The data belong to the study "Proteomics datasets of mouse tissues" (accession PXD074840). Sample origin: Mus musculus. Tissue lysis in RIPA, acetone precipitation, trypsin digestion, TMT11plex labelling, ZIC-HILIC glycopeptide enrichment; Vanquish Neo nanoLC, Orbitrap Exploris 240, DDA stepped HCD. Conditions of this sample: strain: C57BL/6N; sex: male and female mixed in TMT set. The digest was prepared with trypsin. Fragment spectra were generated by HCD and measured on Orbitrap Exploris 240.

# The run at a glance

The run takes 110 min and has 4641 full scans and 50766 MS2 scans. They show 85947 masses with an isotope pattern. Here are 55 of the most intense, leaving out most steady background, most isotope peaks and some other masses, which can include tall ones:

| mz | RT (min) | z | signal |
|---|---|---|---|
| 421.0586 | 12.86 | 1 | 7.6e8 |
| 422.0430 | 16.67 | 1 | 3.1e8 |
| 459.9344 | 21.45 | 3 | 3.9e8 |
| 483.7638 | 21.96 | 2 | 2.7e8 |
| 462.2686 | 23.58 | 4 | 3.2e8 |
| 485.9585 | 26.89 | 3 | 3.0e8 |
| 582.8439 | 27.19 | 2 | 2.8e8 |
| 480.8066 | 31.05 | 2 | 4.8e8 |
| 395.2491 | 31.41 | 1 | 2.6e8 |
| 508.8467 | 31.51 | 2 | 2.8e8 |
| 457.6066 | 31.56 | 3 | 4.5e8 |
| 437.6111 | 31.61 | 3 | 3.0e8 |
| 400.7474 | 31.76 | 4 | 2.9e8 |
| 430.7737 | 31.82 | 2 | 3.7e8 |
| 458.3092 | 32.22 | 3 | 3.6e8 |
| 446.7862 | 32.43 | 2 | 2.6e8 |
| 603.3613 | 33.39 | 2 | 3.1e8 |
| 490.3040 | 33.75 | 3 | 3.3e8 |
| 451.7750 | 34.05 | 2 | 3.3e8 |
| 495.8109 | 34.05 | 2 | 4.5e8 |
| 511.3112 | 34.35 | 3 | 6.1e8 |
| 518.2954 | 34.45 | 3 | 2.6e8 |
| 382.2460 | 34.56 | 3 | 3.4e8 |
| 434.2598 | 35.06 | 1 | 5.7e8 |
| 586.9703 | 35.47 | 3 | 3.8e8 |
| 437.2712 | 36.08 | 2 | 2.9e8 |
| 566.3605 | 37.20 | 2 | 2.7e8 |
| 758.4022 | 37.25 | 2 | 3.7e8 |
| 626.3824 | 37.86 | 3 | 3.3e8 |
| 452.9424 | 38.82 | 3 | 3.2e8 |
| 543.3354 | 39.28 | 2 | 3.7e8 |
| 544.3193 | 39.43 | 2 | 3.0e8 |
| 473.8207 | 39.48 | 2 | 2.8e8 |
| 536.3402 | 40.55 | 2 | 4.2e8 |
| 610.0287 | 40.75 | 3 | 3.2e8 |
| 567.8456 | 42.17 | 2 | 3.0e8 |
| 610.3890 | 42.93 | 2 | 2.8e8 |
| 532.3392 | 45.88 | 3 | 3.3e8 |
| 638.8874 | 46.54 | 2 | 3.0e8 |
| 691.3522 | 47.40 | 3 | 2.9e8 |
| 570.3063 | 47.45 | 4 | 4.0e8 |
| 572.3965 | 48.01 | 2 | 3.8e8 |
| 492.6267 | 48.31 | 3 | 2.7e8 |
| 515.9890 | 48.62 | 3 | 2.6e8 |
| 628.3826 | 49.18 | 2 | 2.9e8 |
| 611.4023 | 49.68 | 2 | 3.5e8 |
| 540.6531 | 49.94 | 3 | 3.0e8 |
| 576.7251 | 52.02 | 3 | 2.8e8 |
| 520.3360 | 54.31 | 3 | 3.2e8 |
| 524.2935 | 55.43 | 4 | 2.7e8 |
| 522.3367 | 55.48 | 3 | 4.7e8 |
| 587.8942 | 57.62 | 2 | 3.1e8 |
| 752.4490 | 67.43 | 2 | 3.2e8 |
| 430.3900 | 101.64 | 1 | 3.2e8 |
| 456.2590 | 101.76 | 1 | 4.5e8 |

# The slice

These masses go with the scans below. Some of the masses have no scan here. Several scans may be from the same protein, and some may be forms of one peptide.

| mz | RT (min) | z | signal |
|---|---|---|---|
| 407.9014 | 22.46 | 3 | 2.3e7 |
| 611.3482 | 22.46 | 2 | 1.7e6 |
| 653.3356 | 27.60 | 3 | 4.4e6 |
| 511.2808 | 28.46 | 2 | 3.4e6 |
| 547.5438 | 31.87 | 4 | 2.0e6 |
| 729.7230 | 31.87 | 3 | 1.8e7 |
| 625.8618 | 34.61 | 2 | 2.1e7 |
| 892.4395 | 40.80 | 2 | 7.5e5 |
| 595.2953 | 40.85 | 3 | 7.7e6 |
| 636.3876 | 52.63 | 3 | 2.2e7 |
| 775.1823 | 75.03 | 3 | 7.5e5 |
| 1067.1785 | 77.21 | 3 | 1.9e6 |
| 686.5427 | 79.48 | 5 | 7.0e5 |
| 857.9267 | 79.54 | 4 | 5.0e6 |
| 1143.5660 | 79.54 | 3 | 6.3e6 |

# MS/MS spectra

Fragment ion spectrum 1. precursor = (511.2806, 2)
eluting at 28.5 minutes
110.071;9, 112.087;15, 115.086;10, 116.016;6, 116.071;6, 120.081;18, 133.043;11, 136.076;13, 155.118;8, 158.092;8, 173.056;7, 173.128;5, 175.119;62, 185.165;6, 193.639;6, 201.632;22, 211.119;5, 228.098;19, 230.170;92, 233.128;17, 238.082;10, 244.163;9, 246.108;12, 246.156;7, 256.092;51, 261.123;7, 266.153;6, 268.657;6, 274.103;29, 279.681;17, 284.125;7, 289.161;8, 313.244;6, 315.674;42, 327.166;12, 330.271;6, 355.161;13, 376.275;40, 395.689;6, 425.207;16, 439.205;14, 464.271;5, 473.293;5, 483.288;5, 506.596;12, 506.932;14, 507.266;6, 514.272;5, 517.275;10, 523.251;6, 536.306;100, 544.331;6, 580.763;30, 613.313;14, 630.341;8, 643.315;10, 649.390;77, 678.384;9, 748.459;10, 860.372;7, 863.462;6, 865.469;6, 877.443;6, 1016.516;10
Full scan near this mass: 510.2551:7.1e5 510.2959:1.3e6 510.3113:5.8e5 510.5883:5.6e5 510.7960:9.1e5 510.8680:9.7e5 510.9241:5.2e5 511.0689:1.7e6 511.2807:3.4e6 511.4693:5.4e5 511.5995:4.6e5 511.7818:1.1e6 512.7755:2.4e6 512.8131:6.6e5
Annotation: 133.043 (C(cam) immonium) | 173.056 (b2) | 230.170 (cleaved tag) | 246.108 (a3) | 256.092 (b3-H2O) | 274.103 (b3) | 355.161 (b4-H2O) | 376.275 (y1) | 536.306 (y2) | 649.390 (y3) | 748.459 (y4)
ID: DGTVLC[+57.0215]K[+229.1629]
Probability: 98%
Could also be: none in contention
From: Transgelin-2 (Tagln2, Q9WVA4) (or a close relative)

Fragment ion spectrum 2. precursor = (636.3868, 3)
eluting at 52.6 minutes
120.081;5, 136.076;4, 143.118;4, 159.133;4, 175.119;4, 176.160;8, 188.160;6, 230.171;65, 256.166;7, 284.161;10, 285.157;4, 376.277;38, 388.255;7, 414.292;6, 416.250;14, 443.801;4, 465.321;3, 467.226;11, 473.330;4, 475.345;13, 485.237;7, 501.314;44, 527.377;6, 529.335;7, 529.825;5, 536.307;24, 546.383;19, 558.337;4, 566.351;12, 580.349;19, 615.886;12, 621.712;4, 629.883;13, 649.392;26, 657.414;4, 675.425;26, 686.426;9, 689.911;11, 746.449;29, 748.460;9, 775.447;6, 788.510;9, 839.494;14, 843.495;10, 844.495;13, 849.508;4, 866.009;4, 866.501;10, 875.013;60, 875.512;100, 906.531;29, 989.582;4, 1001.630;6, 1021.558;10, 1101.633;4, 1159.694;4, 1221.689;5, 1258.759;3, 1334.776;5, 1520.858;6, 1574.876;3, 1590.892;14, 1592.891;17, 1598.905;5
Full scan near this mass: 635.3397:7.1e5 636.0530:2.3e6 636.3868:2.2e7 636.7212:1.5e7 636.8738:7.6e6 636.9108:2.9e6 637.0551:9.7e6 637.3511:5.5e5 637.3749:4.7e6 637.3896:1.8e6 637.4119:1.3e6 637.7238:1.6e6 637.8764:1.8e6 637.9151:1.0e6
Against scan 1, this peptide measures about 885.59 Da heavier. The peaks in common include that scan's y1, y2, y3 and y4. Moved by the same mass: that scan's b3 to 1159.694 (b6 here).
Annotation: 230.171 (cleaved tag) | 376.277 (y1) | 388.255 (a1) | 416.250 (b1) | 443.801 (b3++) | 501.314 (b4++) | 529.335 (b2) | 529.825 (b5++) | 536.307 (y2) | 580.349 (b6++) | 629.883 (b7++) | 649.392 (y3) | 686.426 (b8++) | 689.911 (y8++) | 746.449 (y9++) | 748.460 (y4) | 849.508 (y5) | 906.531 (y6) | 1001.630 (b4) | 1021.558 (y7) | 1159.694 (b6) | 1258.759 (b7)
ID: [+229.1629]-WLK[+229.1629]DGTVLC[+57.0215]K[+229.1629]
Probability: 99%
Could also be: none in contention
From: Transgelin-2 (Tagln2, Q9WVA4)

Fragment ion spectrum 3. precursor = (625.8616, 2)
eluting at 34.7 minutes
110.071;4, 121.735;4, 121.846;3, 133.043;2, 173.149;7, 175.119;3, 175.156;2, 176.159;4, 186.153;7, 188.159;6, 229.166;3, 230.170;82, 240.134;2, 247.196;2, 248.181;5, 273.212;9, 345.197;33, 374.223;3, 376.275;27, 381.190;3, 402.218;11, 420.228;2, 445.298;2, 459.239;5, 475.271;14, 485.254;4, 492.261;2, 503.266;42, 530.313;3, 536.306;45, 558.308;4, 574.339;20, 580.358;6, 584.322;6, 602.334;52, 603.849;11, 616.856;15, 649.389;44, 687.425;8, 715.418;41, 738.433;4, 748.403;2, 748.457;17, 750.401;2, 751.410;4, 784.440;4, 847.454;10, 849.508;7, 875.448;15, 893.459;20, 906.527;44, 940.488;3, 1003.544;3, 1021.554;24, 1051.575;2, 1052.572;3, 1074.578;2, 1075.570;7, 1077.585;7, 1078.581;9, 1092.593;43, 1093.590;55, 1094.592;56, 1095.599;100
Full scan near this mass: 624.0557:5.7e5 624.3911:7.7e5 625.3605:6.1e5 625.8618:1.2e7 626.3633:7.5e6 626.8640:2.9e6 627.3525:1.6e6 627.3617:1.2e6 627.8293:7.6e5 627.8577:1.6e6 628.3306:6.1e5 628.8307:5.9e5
Relative to scan 1, this peptide measures about 229.16 Da heavier. Recurring here: scan 1's y1, y2, y3 and y4. Shifted by that mass: scan 1's b2 to 402.218, b3 to 503.266.
Annotation: 133.043 (C(cam) immonium) | 230.170 (cleaved tag) | 345.197 (b1) | 374.223 (a2) | 376.275 (y1) | 402.218 (b2) | 475.271 (a3) | 485.254 (b3-H2O) | 503.266 (b3) | 536.306 (y2) | 574.339 (a4) | 584.322 (b4-H2O) | 602.334 (b4) | 616.856 (parent-H2O++) | 649.389 (y3) | 687.425 (a5) | 715.418 (b5) | 748.457 (y4) | 847.454 (a6) | 849.508 (y5) | 875.448 (b6) | 906.527 (y6)
ID: [+229.1629]-DGTVLC[+57.0215]K[+229.1629]
Probability: 99%
Could also be: none in contention
From: Transgelin-2 (Tagln2, Q9WVA4) (or a close relative)

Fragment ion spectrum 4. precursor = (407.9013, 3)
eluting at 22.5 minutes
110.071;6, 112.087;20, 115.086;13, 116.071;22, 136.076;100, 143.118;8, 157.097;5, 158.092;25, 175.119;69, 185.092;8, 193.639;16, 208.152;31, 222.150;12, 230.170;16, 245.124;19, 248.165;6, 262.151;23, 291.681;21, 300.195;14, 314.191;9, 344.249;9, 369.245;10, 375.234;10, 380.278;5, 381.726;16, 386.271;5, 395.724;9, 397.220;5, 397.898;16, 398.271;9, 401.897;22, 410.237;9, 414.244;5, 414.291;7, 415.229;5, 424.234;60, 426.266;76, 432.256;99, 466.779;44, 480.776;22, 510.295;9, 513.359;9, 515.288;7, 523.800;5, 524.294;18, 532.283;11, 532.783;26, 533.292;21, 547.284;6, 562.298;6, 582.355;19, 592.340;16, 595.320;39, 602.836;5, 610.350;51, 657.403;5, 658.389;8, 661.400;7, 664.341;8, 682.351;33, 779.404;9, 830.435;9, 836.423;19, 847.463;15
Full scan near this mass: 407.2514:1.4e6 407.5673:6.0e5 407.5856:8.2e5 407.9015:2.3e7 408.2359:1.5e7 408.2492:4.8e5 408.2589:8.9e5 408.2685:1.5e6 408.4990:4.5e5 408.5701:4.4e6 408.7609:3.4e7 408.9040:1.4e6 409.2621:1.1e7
Annotation: 112.087 (R-NH3 immonium) | 136.076 (Y immonium) | 157.097 (internal PS-CO) | 158.092 (y1-NH3) | 175.119 (y1) | 185.092 (internal PS) | 193.639 (b1++) | 222.150 (b2++) | 230.170 (cleaved tag) | 245.124 (y2-NH3) | 262.151 (y2) | 314.191 (b4++) | 375.234 (y3) | 386.271 (b1) | 395.724 (b5++) | 401.897 (parent-H2O+++) | 414.244 (y4-H2O) | 415.229 (y4-NH3) | 424.234 (b6++) | 426.266 (b2-NH3) | 432.256 (y4) | 480.776 (b7++) | 515.288 (b8-H2O++) | 524.294 (b8++) | 595.320 (y5) | 610.350 (b4-NH3) | 664.341 (y6-H2O) | 682.351 (y6) | 779.404 (y7) | 830.435 (b6-NH3) | 836.423 (y8) | 847.463 (b6)
ID: [+229.1629]-RGPSYGLSR
Probability: 99%
Could also be: none in contention
From: Transgelin-2 (Tagln2, Q9WVA4) (or a close relative)

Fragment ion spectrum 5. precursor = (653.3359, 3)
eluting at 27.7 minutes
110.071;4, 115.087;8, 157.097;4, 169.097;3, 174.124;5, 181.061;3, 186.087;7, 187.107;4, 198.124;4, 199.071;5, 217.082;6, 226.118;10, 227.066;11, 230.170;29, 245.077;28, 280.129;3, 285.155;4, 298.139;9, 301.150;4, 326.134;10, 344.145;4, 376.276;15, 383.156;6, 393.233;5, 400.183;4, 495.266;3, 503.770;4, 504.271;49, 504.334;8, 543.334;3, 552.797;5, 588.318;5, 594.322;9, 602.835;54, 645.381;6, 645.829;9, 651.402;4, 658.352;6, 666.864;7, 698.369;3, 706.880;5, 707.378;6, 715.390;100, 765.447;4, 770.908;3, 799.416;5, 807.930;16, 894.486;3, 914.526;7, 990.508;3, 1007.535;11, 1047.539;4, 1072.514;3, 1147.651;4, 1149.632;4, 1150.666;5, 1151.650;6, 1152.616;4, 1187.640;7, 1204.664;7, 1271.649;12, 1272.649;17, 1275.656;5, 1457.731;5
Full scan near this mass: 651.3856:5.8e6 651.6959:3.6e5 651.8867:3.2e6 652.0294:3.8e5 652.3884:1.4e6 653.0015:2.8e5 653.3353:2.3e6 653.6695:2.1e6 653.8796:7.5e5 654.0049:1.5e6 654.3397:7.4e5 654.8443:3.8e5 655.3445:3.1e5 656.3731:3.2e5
Annotation: 157.097 (internal VG) | 186.087 (internal GQ) | 198.124 (internal QP-CO) | 217.082 (a2) | 226.118 (internal QP) | 227.066 (b2-H2O) | 230.170 (cleaved tag) | 245.077 (b2) | 285.155 (internal VGQ) | 326.134 (b3-H2O) | 344.145 (b3) | 376.276 (y1) | 383.156 (b4-H2O) | 400.183 (internal DVGQ) | 504.334 (y2) | 594.322 (y8-NH3++) | 602.835 (y8++) | 651.402 (y3) | 658.352 (y9-NH3++) | 666.864 (y9++) | 706.880 (y10-NH3++) | 707.378 (y10-NH3++ 13C) | 715.390 (y10++) | 765.447 (y4) | 770.908 (y11-NH3++) | 799.416 (y12-NH3++) | 807.930 (y12++) | 894.486 (y5) | 1187.640 (y8-NH3) | 1204.664 (y8)
ID: EDVGQPQPGRENFQK[+229.1629]
Probability: 99%
Could also be: none in contention
From: Transgelin-2 (Tagln2, Q9WVA4)

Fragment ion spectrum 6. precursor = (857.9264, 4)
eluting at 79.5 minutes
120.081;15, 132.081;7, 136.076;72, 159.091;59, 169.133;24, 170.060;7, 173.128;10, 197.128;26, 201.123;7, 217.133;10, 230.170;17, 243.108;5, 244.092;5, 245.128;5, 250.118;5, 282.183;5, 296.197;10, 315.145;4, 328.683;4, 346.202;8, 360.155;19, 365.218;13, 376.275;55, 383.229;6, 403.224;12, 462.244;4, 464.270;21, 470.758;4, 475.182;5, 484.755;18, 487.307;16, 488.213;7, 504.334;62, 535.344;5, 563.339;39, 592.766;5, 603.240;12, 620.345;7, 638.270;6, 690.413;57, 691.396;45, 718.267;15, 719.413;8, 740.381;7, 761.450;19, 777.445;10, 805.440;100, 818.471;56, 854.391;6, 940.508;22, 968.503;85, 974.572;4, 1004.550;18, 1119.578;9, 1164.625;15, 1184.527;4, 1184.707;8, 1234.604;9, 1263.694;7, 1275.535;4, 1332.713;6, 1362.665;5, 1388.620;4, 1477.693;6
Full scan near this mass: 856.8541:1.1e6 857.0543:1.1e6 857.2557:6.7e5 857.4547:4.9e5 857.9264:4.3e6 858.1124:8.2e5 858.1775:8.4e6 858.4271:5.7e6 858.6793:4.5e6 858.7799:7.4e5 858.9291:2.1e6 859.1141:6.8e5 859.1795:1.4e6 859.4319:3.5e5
Annotation: 120.081 (F immonium) | 136.076 (Y immonium) | 159.091 (W immonium) | 169.133 (internal PV-CO) | 173.128 (internal SI-CO) | 197.128 (internal PV) | 201.123 (internal SI) | 217.133 (internal PF-CO) | 230.170 (cleaved tag) | 243.108 (internal QN) | 244.092 (internal DQ) | 245.128 (internal PF) | 296.197 (internal PVV) | 315.145 (internal WQ) | 360.155 (internal DPF) | 376.275 (y1) | 383.229 (internal PVVS) | 464.270 (b2) | 475.182 (internal DPFD) | 487.307 (y2-NH3) | 488.213 (internal PFDQ) | 504.334 (y2) | 535.344 (a3) | 563.339 (b3) | 603.240 (internal PFDQD) | 690.413 (y3) | 691.396 (b4) | 718.267 (internal PFDQDD) | 761.450 (y4) | 777.445 (a5) | 805.440 (b5) | 818.471 (y5) | 940.508 (a6) | 968.503 (b6) | 1004.550 (y6) | 1119.578 (y7) | 1164.625 (b8) | 1234.604 (y8) | 1263.694 (b9) | 1332.713 (b10-H2O) | 1362.665 (y9) | 1477.693 (y10)
ID: [+229.1629]-SFVQNYPVVSIEDPFDQDDWGAWQK[+229.1629]
Probability: 99%
Could also be: none in contention
From: Alpha-enolase (Eno1, P17182)

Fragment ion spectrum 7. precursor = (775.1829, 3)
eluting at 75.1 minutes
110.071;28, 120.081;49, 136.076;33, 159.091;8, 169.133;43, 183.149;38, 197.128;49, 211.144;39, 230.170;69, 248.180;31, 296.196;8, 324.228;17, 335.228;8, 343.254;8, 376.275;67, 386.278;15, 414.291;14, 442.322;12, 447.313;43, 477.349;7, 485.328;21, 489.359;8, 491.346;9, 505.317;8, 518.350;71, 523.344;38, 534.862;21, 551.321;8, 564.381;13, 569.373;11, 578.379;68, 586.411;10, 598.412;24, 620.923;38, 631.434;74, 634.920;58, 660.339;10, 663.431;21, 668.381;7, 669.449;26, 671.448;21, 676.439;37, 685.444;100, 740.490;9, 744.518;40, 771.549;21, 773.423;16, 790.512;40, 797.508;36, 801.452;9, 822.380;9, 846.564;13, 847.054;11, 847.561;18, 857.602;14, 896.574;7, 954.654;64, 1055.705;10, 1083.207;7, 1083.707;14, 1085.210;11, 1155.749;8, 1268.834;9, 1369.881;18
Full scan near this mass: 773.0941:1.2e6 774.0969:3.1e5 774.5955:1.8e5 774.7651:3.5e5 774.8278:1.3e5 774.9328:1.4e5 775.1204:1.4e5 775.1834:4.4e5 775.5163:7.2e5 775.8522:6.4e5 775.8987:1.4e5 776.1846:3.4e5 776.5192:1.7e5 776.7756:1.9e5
Annotation: 183.149 (internal PL-CO) | 211.144 (internal PL) | 230.170 (cleaved tag) | 324.228 (internal PLI) | 343.254 (b1) | 376.275 (y1) | 386.278 (b3++) | 414.291 (b2) | 447.313 (y2) | 491.346 (b5++) | 518.350 (y3) | 534.862 (b6++) | 569.373 (b7-H2O++) | 578.379 (b7++) | 631.434 (y4) | 634.920 (b8++) | 676.439 (b9-H2O++) | 685.444 (b9++) | 744.518 (y5) | 771.549 (b3) | 790.512 (b11++) | 847.054 (b12++) | 847.561 (b12++ 13C) | 857.602 (y6) | 954.654 (y7) | 1055.705 (y8) | 1155.749 (b7) | 1268.834 (b8) | 1369.881 (b9)
ID: [+229.1629]-LAK[+229.1629]PLSSLTPLILAAK[+229.1629]
Probability: 80%
Could also be: [+229.1629]-LAK[+229.1629]PLSSLTPLIIAAK[+229.1629] (confidence 20%)
Mass alone cannot separate the I and L versions.
From: Serine/threonine-protein kinase PAK 2 (Pak2, Q8CIN4) (or a close relative)

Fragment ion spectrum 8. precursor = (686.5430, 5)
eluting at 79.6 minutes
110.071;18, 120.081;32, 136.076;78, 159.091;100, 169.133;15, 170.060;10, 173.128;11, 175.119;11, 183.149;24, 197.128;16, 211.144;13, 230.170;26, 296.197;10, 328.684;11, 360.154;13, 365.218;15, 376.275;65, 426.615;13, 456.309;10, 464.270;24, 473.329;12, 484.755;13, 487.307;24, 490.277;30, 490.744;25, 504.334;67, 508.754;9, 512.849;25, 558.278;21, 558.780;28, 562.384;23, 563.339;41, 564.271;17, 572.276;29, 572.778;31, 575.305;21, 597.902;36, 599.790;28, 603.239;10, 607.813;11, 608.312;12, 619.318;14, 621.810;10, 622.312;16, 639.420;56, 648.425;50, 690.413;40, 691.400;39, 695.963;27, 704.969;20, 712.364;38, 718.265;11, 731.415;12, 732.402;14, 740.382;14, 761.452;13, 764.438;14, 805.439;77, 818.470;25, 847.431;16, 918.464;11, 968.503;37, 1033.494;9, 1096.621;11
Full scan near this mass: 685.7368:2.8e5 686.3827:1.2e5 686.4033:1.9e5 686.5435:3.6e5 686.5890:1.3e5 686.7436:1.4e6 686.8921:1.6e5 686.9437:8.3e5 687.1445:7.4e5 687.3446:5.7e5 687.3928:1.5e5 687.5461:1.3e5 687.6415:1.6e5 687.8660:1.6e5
The same neutral mass as scan 6, in a different charge state and at about the same time. Shared peaks include scan 6's b4, b5, b6, y1, y2, y3, y4 and y5.
Annotation: 120.081 (F immonium) | 136.076 (Y immonium) | 159.091 (W immonium) | 169.133 (internal PV-CO) | 197.128 (internal PV) | 230.170 (cleaved tag) | 296.197 (internal PVV) | 360.154 (internal DPF) | 376.275 (y1) | 464.270 (b2) | 487.307 (y2-NH3) | 504.334 (y2) | 563.339 (b3) | 603.239 (internal PFDQD) | 690.413 (y3) | 691.400 (b4) | 718.265 (internal PFDQDD) | 761.452 (y4) | 805.439 (b5) | 818.470 (y5) | 968.503 (b6)
ID: [+229.1629]-SFVQNYPVVSIEDPFDQDDWGAWQK[+229.1629]
Probability: 90%
Could also be: none in contention
From: Alpha-enolase (Eno1, P17182)

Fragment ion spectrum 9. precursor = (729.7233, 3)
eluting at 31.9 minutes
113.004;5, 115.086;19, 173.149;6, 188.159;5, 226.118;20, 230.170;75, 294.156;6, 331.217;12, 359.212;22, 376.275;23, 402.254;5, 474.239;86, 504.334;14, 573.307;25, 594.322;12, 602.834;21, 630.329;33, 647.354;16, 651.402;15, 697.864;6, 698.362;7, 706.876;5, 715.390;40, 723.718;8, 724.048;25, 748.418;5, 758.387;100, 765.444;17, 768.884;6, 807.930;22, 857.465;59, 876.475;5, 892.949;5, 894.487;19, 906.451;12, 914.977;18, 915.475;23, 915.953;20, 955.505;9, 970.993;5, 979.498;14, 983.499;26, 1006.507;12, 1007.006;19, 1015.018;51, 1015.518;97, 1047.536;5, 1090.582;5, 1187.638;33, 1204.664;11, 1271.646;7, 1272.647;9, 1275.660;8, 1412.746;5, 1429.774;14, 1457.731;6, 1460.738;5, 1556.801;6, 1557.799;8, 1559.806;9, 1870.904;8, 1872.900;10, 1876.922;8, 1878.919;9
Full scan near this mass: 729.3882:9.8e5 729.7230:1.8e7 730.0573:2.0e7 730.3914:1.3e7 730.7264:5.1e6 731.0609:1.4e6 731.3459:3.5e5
Relative to scan 5, the neutral mass is about 229.16 Da heavier. Shared peaks include that scan's y2, y3, y4, y5, y8, y8++, y10++ and y12++. Shifted by that mass: scan 5's b2 to 474.239, b3 to 573.307.
Annotation: 226.118 (internal QP) | 230.170 (cleaved tag) | 331.217 (a1) | 359.212 (b1) | 376.275 (y1) | 474.239 (b2) | 504.334 (y2) | 573.307 (b3) | 594.322 (y8-NH3++) | 602.834 (y8++) | 630.329 (b4) | 651.402 (y3) | 706.876 (y10-NH3++) | 715.390 (y10++) | 723.718 (parent-H2O+++) | 724.048 (parent-NH3+++) | 748.418 (y4-NH3) | 758.387 (b5) | 765.444 (y4) | 768.884 (b12++) | 807.930 (y12++) | 857.465 (y13++) | 876.475 (y5-H2O) | 894.487 (y5) | 906.451 (b14++) | 914.977 (y14++) | 915.475 (y14++ 13C) | 955.505 (a7) | 983.499 (b7) | 1090.582 (y7-NH3) | 1187.638 (y8-NH3) | 1204.664 (y8) | 1275.660 (b10-H2O) | 1412.746 (y10-NH3) | 1429.774 (y10)
ID: [+229.1629]-EDVGQPQPGRENFQK[+229.1629]
Probability: 99%
Could also be: none in contention
From: Transgelin-2 (Tagln2, Q9WVA4)

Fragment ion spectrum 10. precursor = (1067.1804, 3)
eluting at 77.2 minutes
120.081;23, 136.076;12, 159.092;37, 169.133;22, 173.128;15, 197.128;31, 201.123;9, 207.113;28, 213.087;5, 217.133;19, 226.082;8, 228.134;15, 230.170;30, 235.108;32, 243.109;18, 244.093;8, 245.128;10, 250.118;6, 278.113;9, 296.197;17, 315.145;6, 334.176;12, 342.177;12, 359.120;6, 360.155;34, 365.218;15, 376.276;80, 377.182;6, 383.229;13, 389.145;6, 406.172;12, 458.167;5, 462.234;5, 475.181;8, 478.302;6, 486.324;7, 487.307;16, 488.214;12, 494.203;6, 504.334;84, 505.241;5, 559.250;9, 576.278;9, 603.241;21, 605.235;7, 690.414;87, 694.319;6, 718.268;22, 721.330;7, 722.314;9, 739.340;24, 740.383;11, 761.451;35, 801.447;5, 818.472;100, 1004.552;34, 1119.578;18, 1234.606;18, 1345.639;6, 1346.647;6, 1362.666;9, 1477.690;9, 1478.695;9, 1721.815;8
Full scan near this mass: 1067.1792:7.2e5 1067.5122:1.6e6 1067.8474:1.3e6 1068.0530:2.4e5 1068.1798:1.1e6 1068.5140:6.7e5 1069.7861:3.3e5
Against scan 6, this peptide measures about 229.16 Da lighter. Shared peaks include that scan's y3, y4, y5, y6, y7, y8, y9 and y10. Shifted by that mass: that scan's b2 to 235.108, b3 to 334.176, b4 to 462.234, b5 to 576.278, b6 to 739.340.
Annotation: 120.081 (F immonium) | 136.076 (Y immonium) | 159.092 (W immonium) | 169.133 (internal PV-CO) | 173.128 (internal SI-CO) | 197.128 (internal PV) | 201.123 (internal SI) | 207.113 (a2) | 213.087 (internal DP) | 217.133 (internal PF-CO) | 228.134 (internal VQ) | 230.170 (cleaved tag) | 235.108 (b2) | 243.109 (internal QN) | 244.093 (internal DQ) | 245.128 (internal PF) | 250.118 (internal NY-CO) | 278.113 (internal NY) | 296.197 (internal PVV) | 315.145 (internal WQ) | 334.176 (b3) | 342.177 (internal VQN) | 359.120 (internal DQD) | 360.155 (internal DPF) | 376.276 (y1) | 383.229 (internal PVVS) | 406.172 (internal QNY) | 462.234 (b4) | 475.181 (internal DPFD) | 486.324 (y2-H2O) | 487.307 (y2-NH3) | 488.214 (internal PFDQ) | 504.334 (y2) | 505.241 (internal VQNY) | 559.250 (b5-NH3) | 576.278 (b5) | 603.241 (internal PFDQD) | 690.414 (y3) | 718.268 (internal PFDQDD) | 721.330 (b6-H2O) | 722.314 (b6-NH3) | 739.340 (b6) | 761.451 (y4) | 801.447 (y5-NH3) | 818.472 (y5) | 1004.552 (y6) | 1119.578 (y7) | 1234.606 (y8) | 1345.639 (y9-NH3) | 1346.647 (y9-NH3 13C) | 1362.666 (y9) | 1477.690 (y10) | 1478.695 (y10 13C) | 1721.815 (y12)
ID: SFVQNYPVVSIEDPFDQDDWGAWQK[+229.1629]
Probability: 99%
Could also be: none in contention
From: Alpha-enolase (Eno1, P17182)

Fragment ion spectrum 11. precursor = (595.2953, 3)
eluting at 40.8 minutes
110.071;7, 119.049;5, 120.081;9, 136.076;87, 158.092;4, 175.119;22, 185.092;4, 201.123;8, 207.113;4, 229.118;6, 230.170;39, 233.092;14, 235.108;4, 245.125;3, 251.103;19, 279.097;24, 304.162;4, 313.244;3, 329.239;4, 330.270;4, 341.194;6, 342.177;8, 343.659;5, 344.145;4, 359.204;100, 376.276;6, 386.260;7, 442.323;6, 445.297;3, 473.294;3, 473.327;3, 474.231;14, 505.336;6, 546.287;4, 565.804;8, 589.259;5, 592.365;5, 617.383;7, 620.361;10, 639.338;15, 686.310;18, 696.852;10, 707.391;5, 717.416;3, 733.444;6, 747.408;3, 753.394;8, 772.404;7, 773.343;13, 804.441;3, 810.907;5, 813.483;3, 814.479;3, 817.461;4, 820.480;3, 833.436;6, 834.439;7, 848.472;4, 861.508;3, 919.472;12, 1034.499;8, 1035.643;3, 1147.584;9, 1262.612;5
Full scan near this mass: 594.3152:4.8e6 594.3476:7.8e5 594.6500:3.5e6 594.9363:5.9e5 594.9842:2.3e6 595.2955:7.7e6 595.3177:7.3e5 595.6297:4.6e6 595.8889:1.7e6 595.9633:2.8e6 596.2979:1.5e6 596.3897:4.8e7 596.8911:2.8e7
Annotation: 120.081 (F immonium) | 136.076 (Y immonium) | 158.092 (y1-NH3) | 175.119 (y1) | 185.092 (internal SP) | 201.123 (internal DL-CO) | 229.118 (internal DL) | 230.170 (cleaved tag) | 245.125 (y2-NH3) | 251.103 (a2) | 279.097 (b2) | 341.194 (y3-H2O) | 342.177 (y3-NH3) | 343.659 (y6++) | 344.145 (internal DLD) | 359.204 (y3) | 445.297 (internal K[+229.1629]S) | 474.231 (y4) | 505.336 (internal FK[+229.1629]) | 565.804 (y8++) | 589.259 (y5) | 592.365 (internal FK[+229.1629]S) | 620.361 (internal DFK[+229.1629]) | 639.338 (y9++) | 686.310 (y6) | 696.852 (y10++) | 707.391 (internal DFK[+229.1629]S) | 733.444 (internal LDFK[+229.1629]) | 753.394 (y11++) | 773.343 (y7) | 810.907 (y12++)
ID: YDLDFK[+229.1629]SPDDPSR
Probability: 99%
Could also be: none in contention
From: Alpha-enolase (Eno1, P17182)

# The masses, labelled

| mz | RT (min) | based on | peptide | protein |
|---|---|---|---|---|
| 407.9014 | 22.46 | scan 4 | [+229.1629]-RGPSYGLSR | Tagln2 (or a close relative) |
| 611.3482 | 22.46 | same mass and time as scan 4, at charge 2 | [+229.1629]-RGPSYGLSR | Tagln2 (or a close relative) |
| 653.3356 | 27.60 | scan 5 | EDVGQPQPGRENFQK[+229.1629] | Tagln2 |
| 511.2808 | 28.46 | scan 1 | DGTVLC[+57.0215]K[+229.1629] | Tagln2 (or a close relative) |
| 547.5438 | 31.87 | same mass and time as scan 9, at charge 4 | [+229.1629]-EDVGQPQPGRENFQK[+229.1629] | Tagln2 |
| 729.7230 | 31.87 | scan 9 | [+229.1629]-EDVGQPQPGRENFQK[+229.1629] | Tagln2 |
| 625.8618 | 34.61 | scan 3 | [+229.1629]-DGTVLC[+57.0215]K[+229.1629] | Tagln2 (or a close relative) |
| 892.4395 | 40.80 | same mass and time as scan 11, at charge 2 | YDLDFK[+229.1629]SPDDPSR | Eno1 |
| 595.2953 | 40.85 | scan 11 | YDLDFK[+229.1629]SPDDPSR | Eno1 |
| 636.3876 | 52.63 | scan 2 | [+229.1629]-WLK[+229.1629]DGTVLC[+57.0215]K[+229.1629] | Tagln2 |
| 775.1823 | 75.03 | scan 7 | [+229.1629]-LAK[+229.1629]PLSSLTPLILAAK[+229.1629] (I or L uncertain) | Pak2 (or a close relative) |
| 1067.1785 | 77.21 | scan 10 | SFVQNYPVVSIEDPFDQDDWGAWQK[+229.1629] | Eno1 |
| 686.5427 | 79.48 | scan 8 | [+229.1629]-SFVQNYPVVSIEDPFDQDDWGAWQK[+229.1629] | Eno1 |
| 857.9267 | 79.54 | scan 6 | [+229.1629]-SFVQNYPVVSIEDPFDQDDWGAWQK[+229.1629] | Eno1 |
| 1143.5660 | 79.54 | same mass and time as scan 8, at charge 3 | [+229.1629]-SFVQNYPVVSIEDPFDQDDWGAWQK[+229.1629] | Eno1 |

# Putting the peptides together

- Scans 1, 2, 3, 4, 5 and 9: 4 peptides of Transgelin-2 (Tagln2, Q9WVA4). These scans cover residues 4-12 and 40-64 of its 199 residues. 2 of the peptides could also come from a close relative.
- Scans 6, 8, 10 and 11: 2 peptides of Alpha-enolase (Eno1, P17182). These scans cover residues 257-269 and 282-306 of its 434 residues.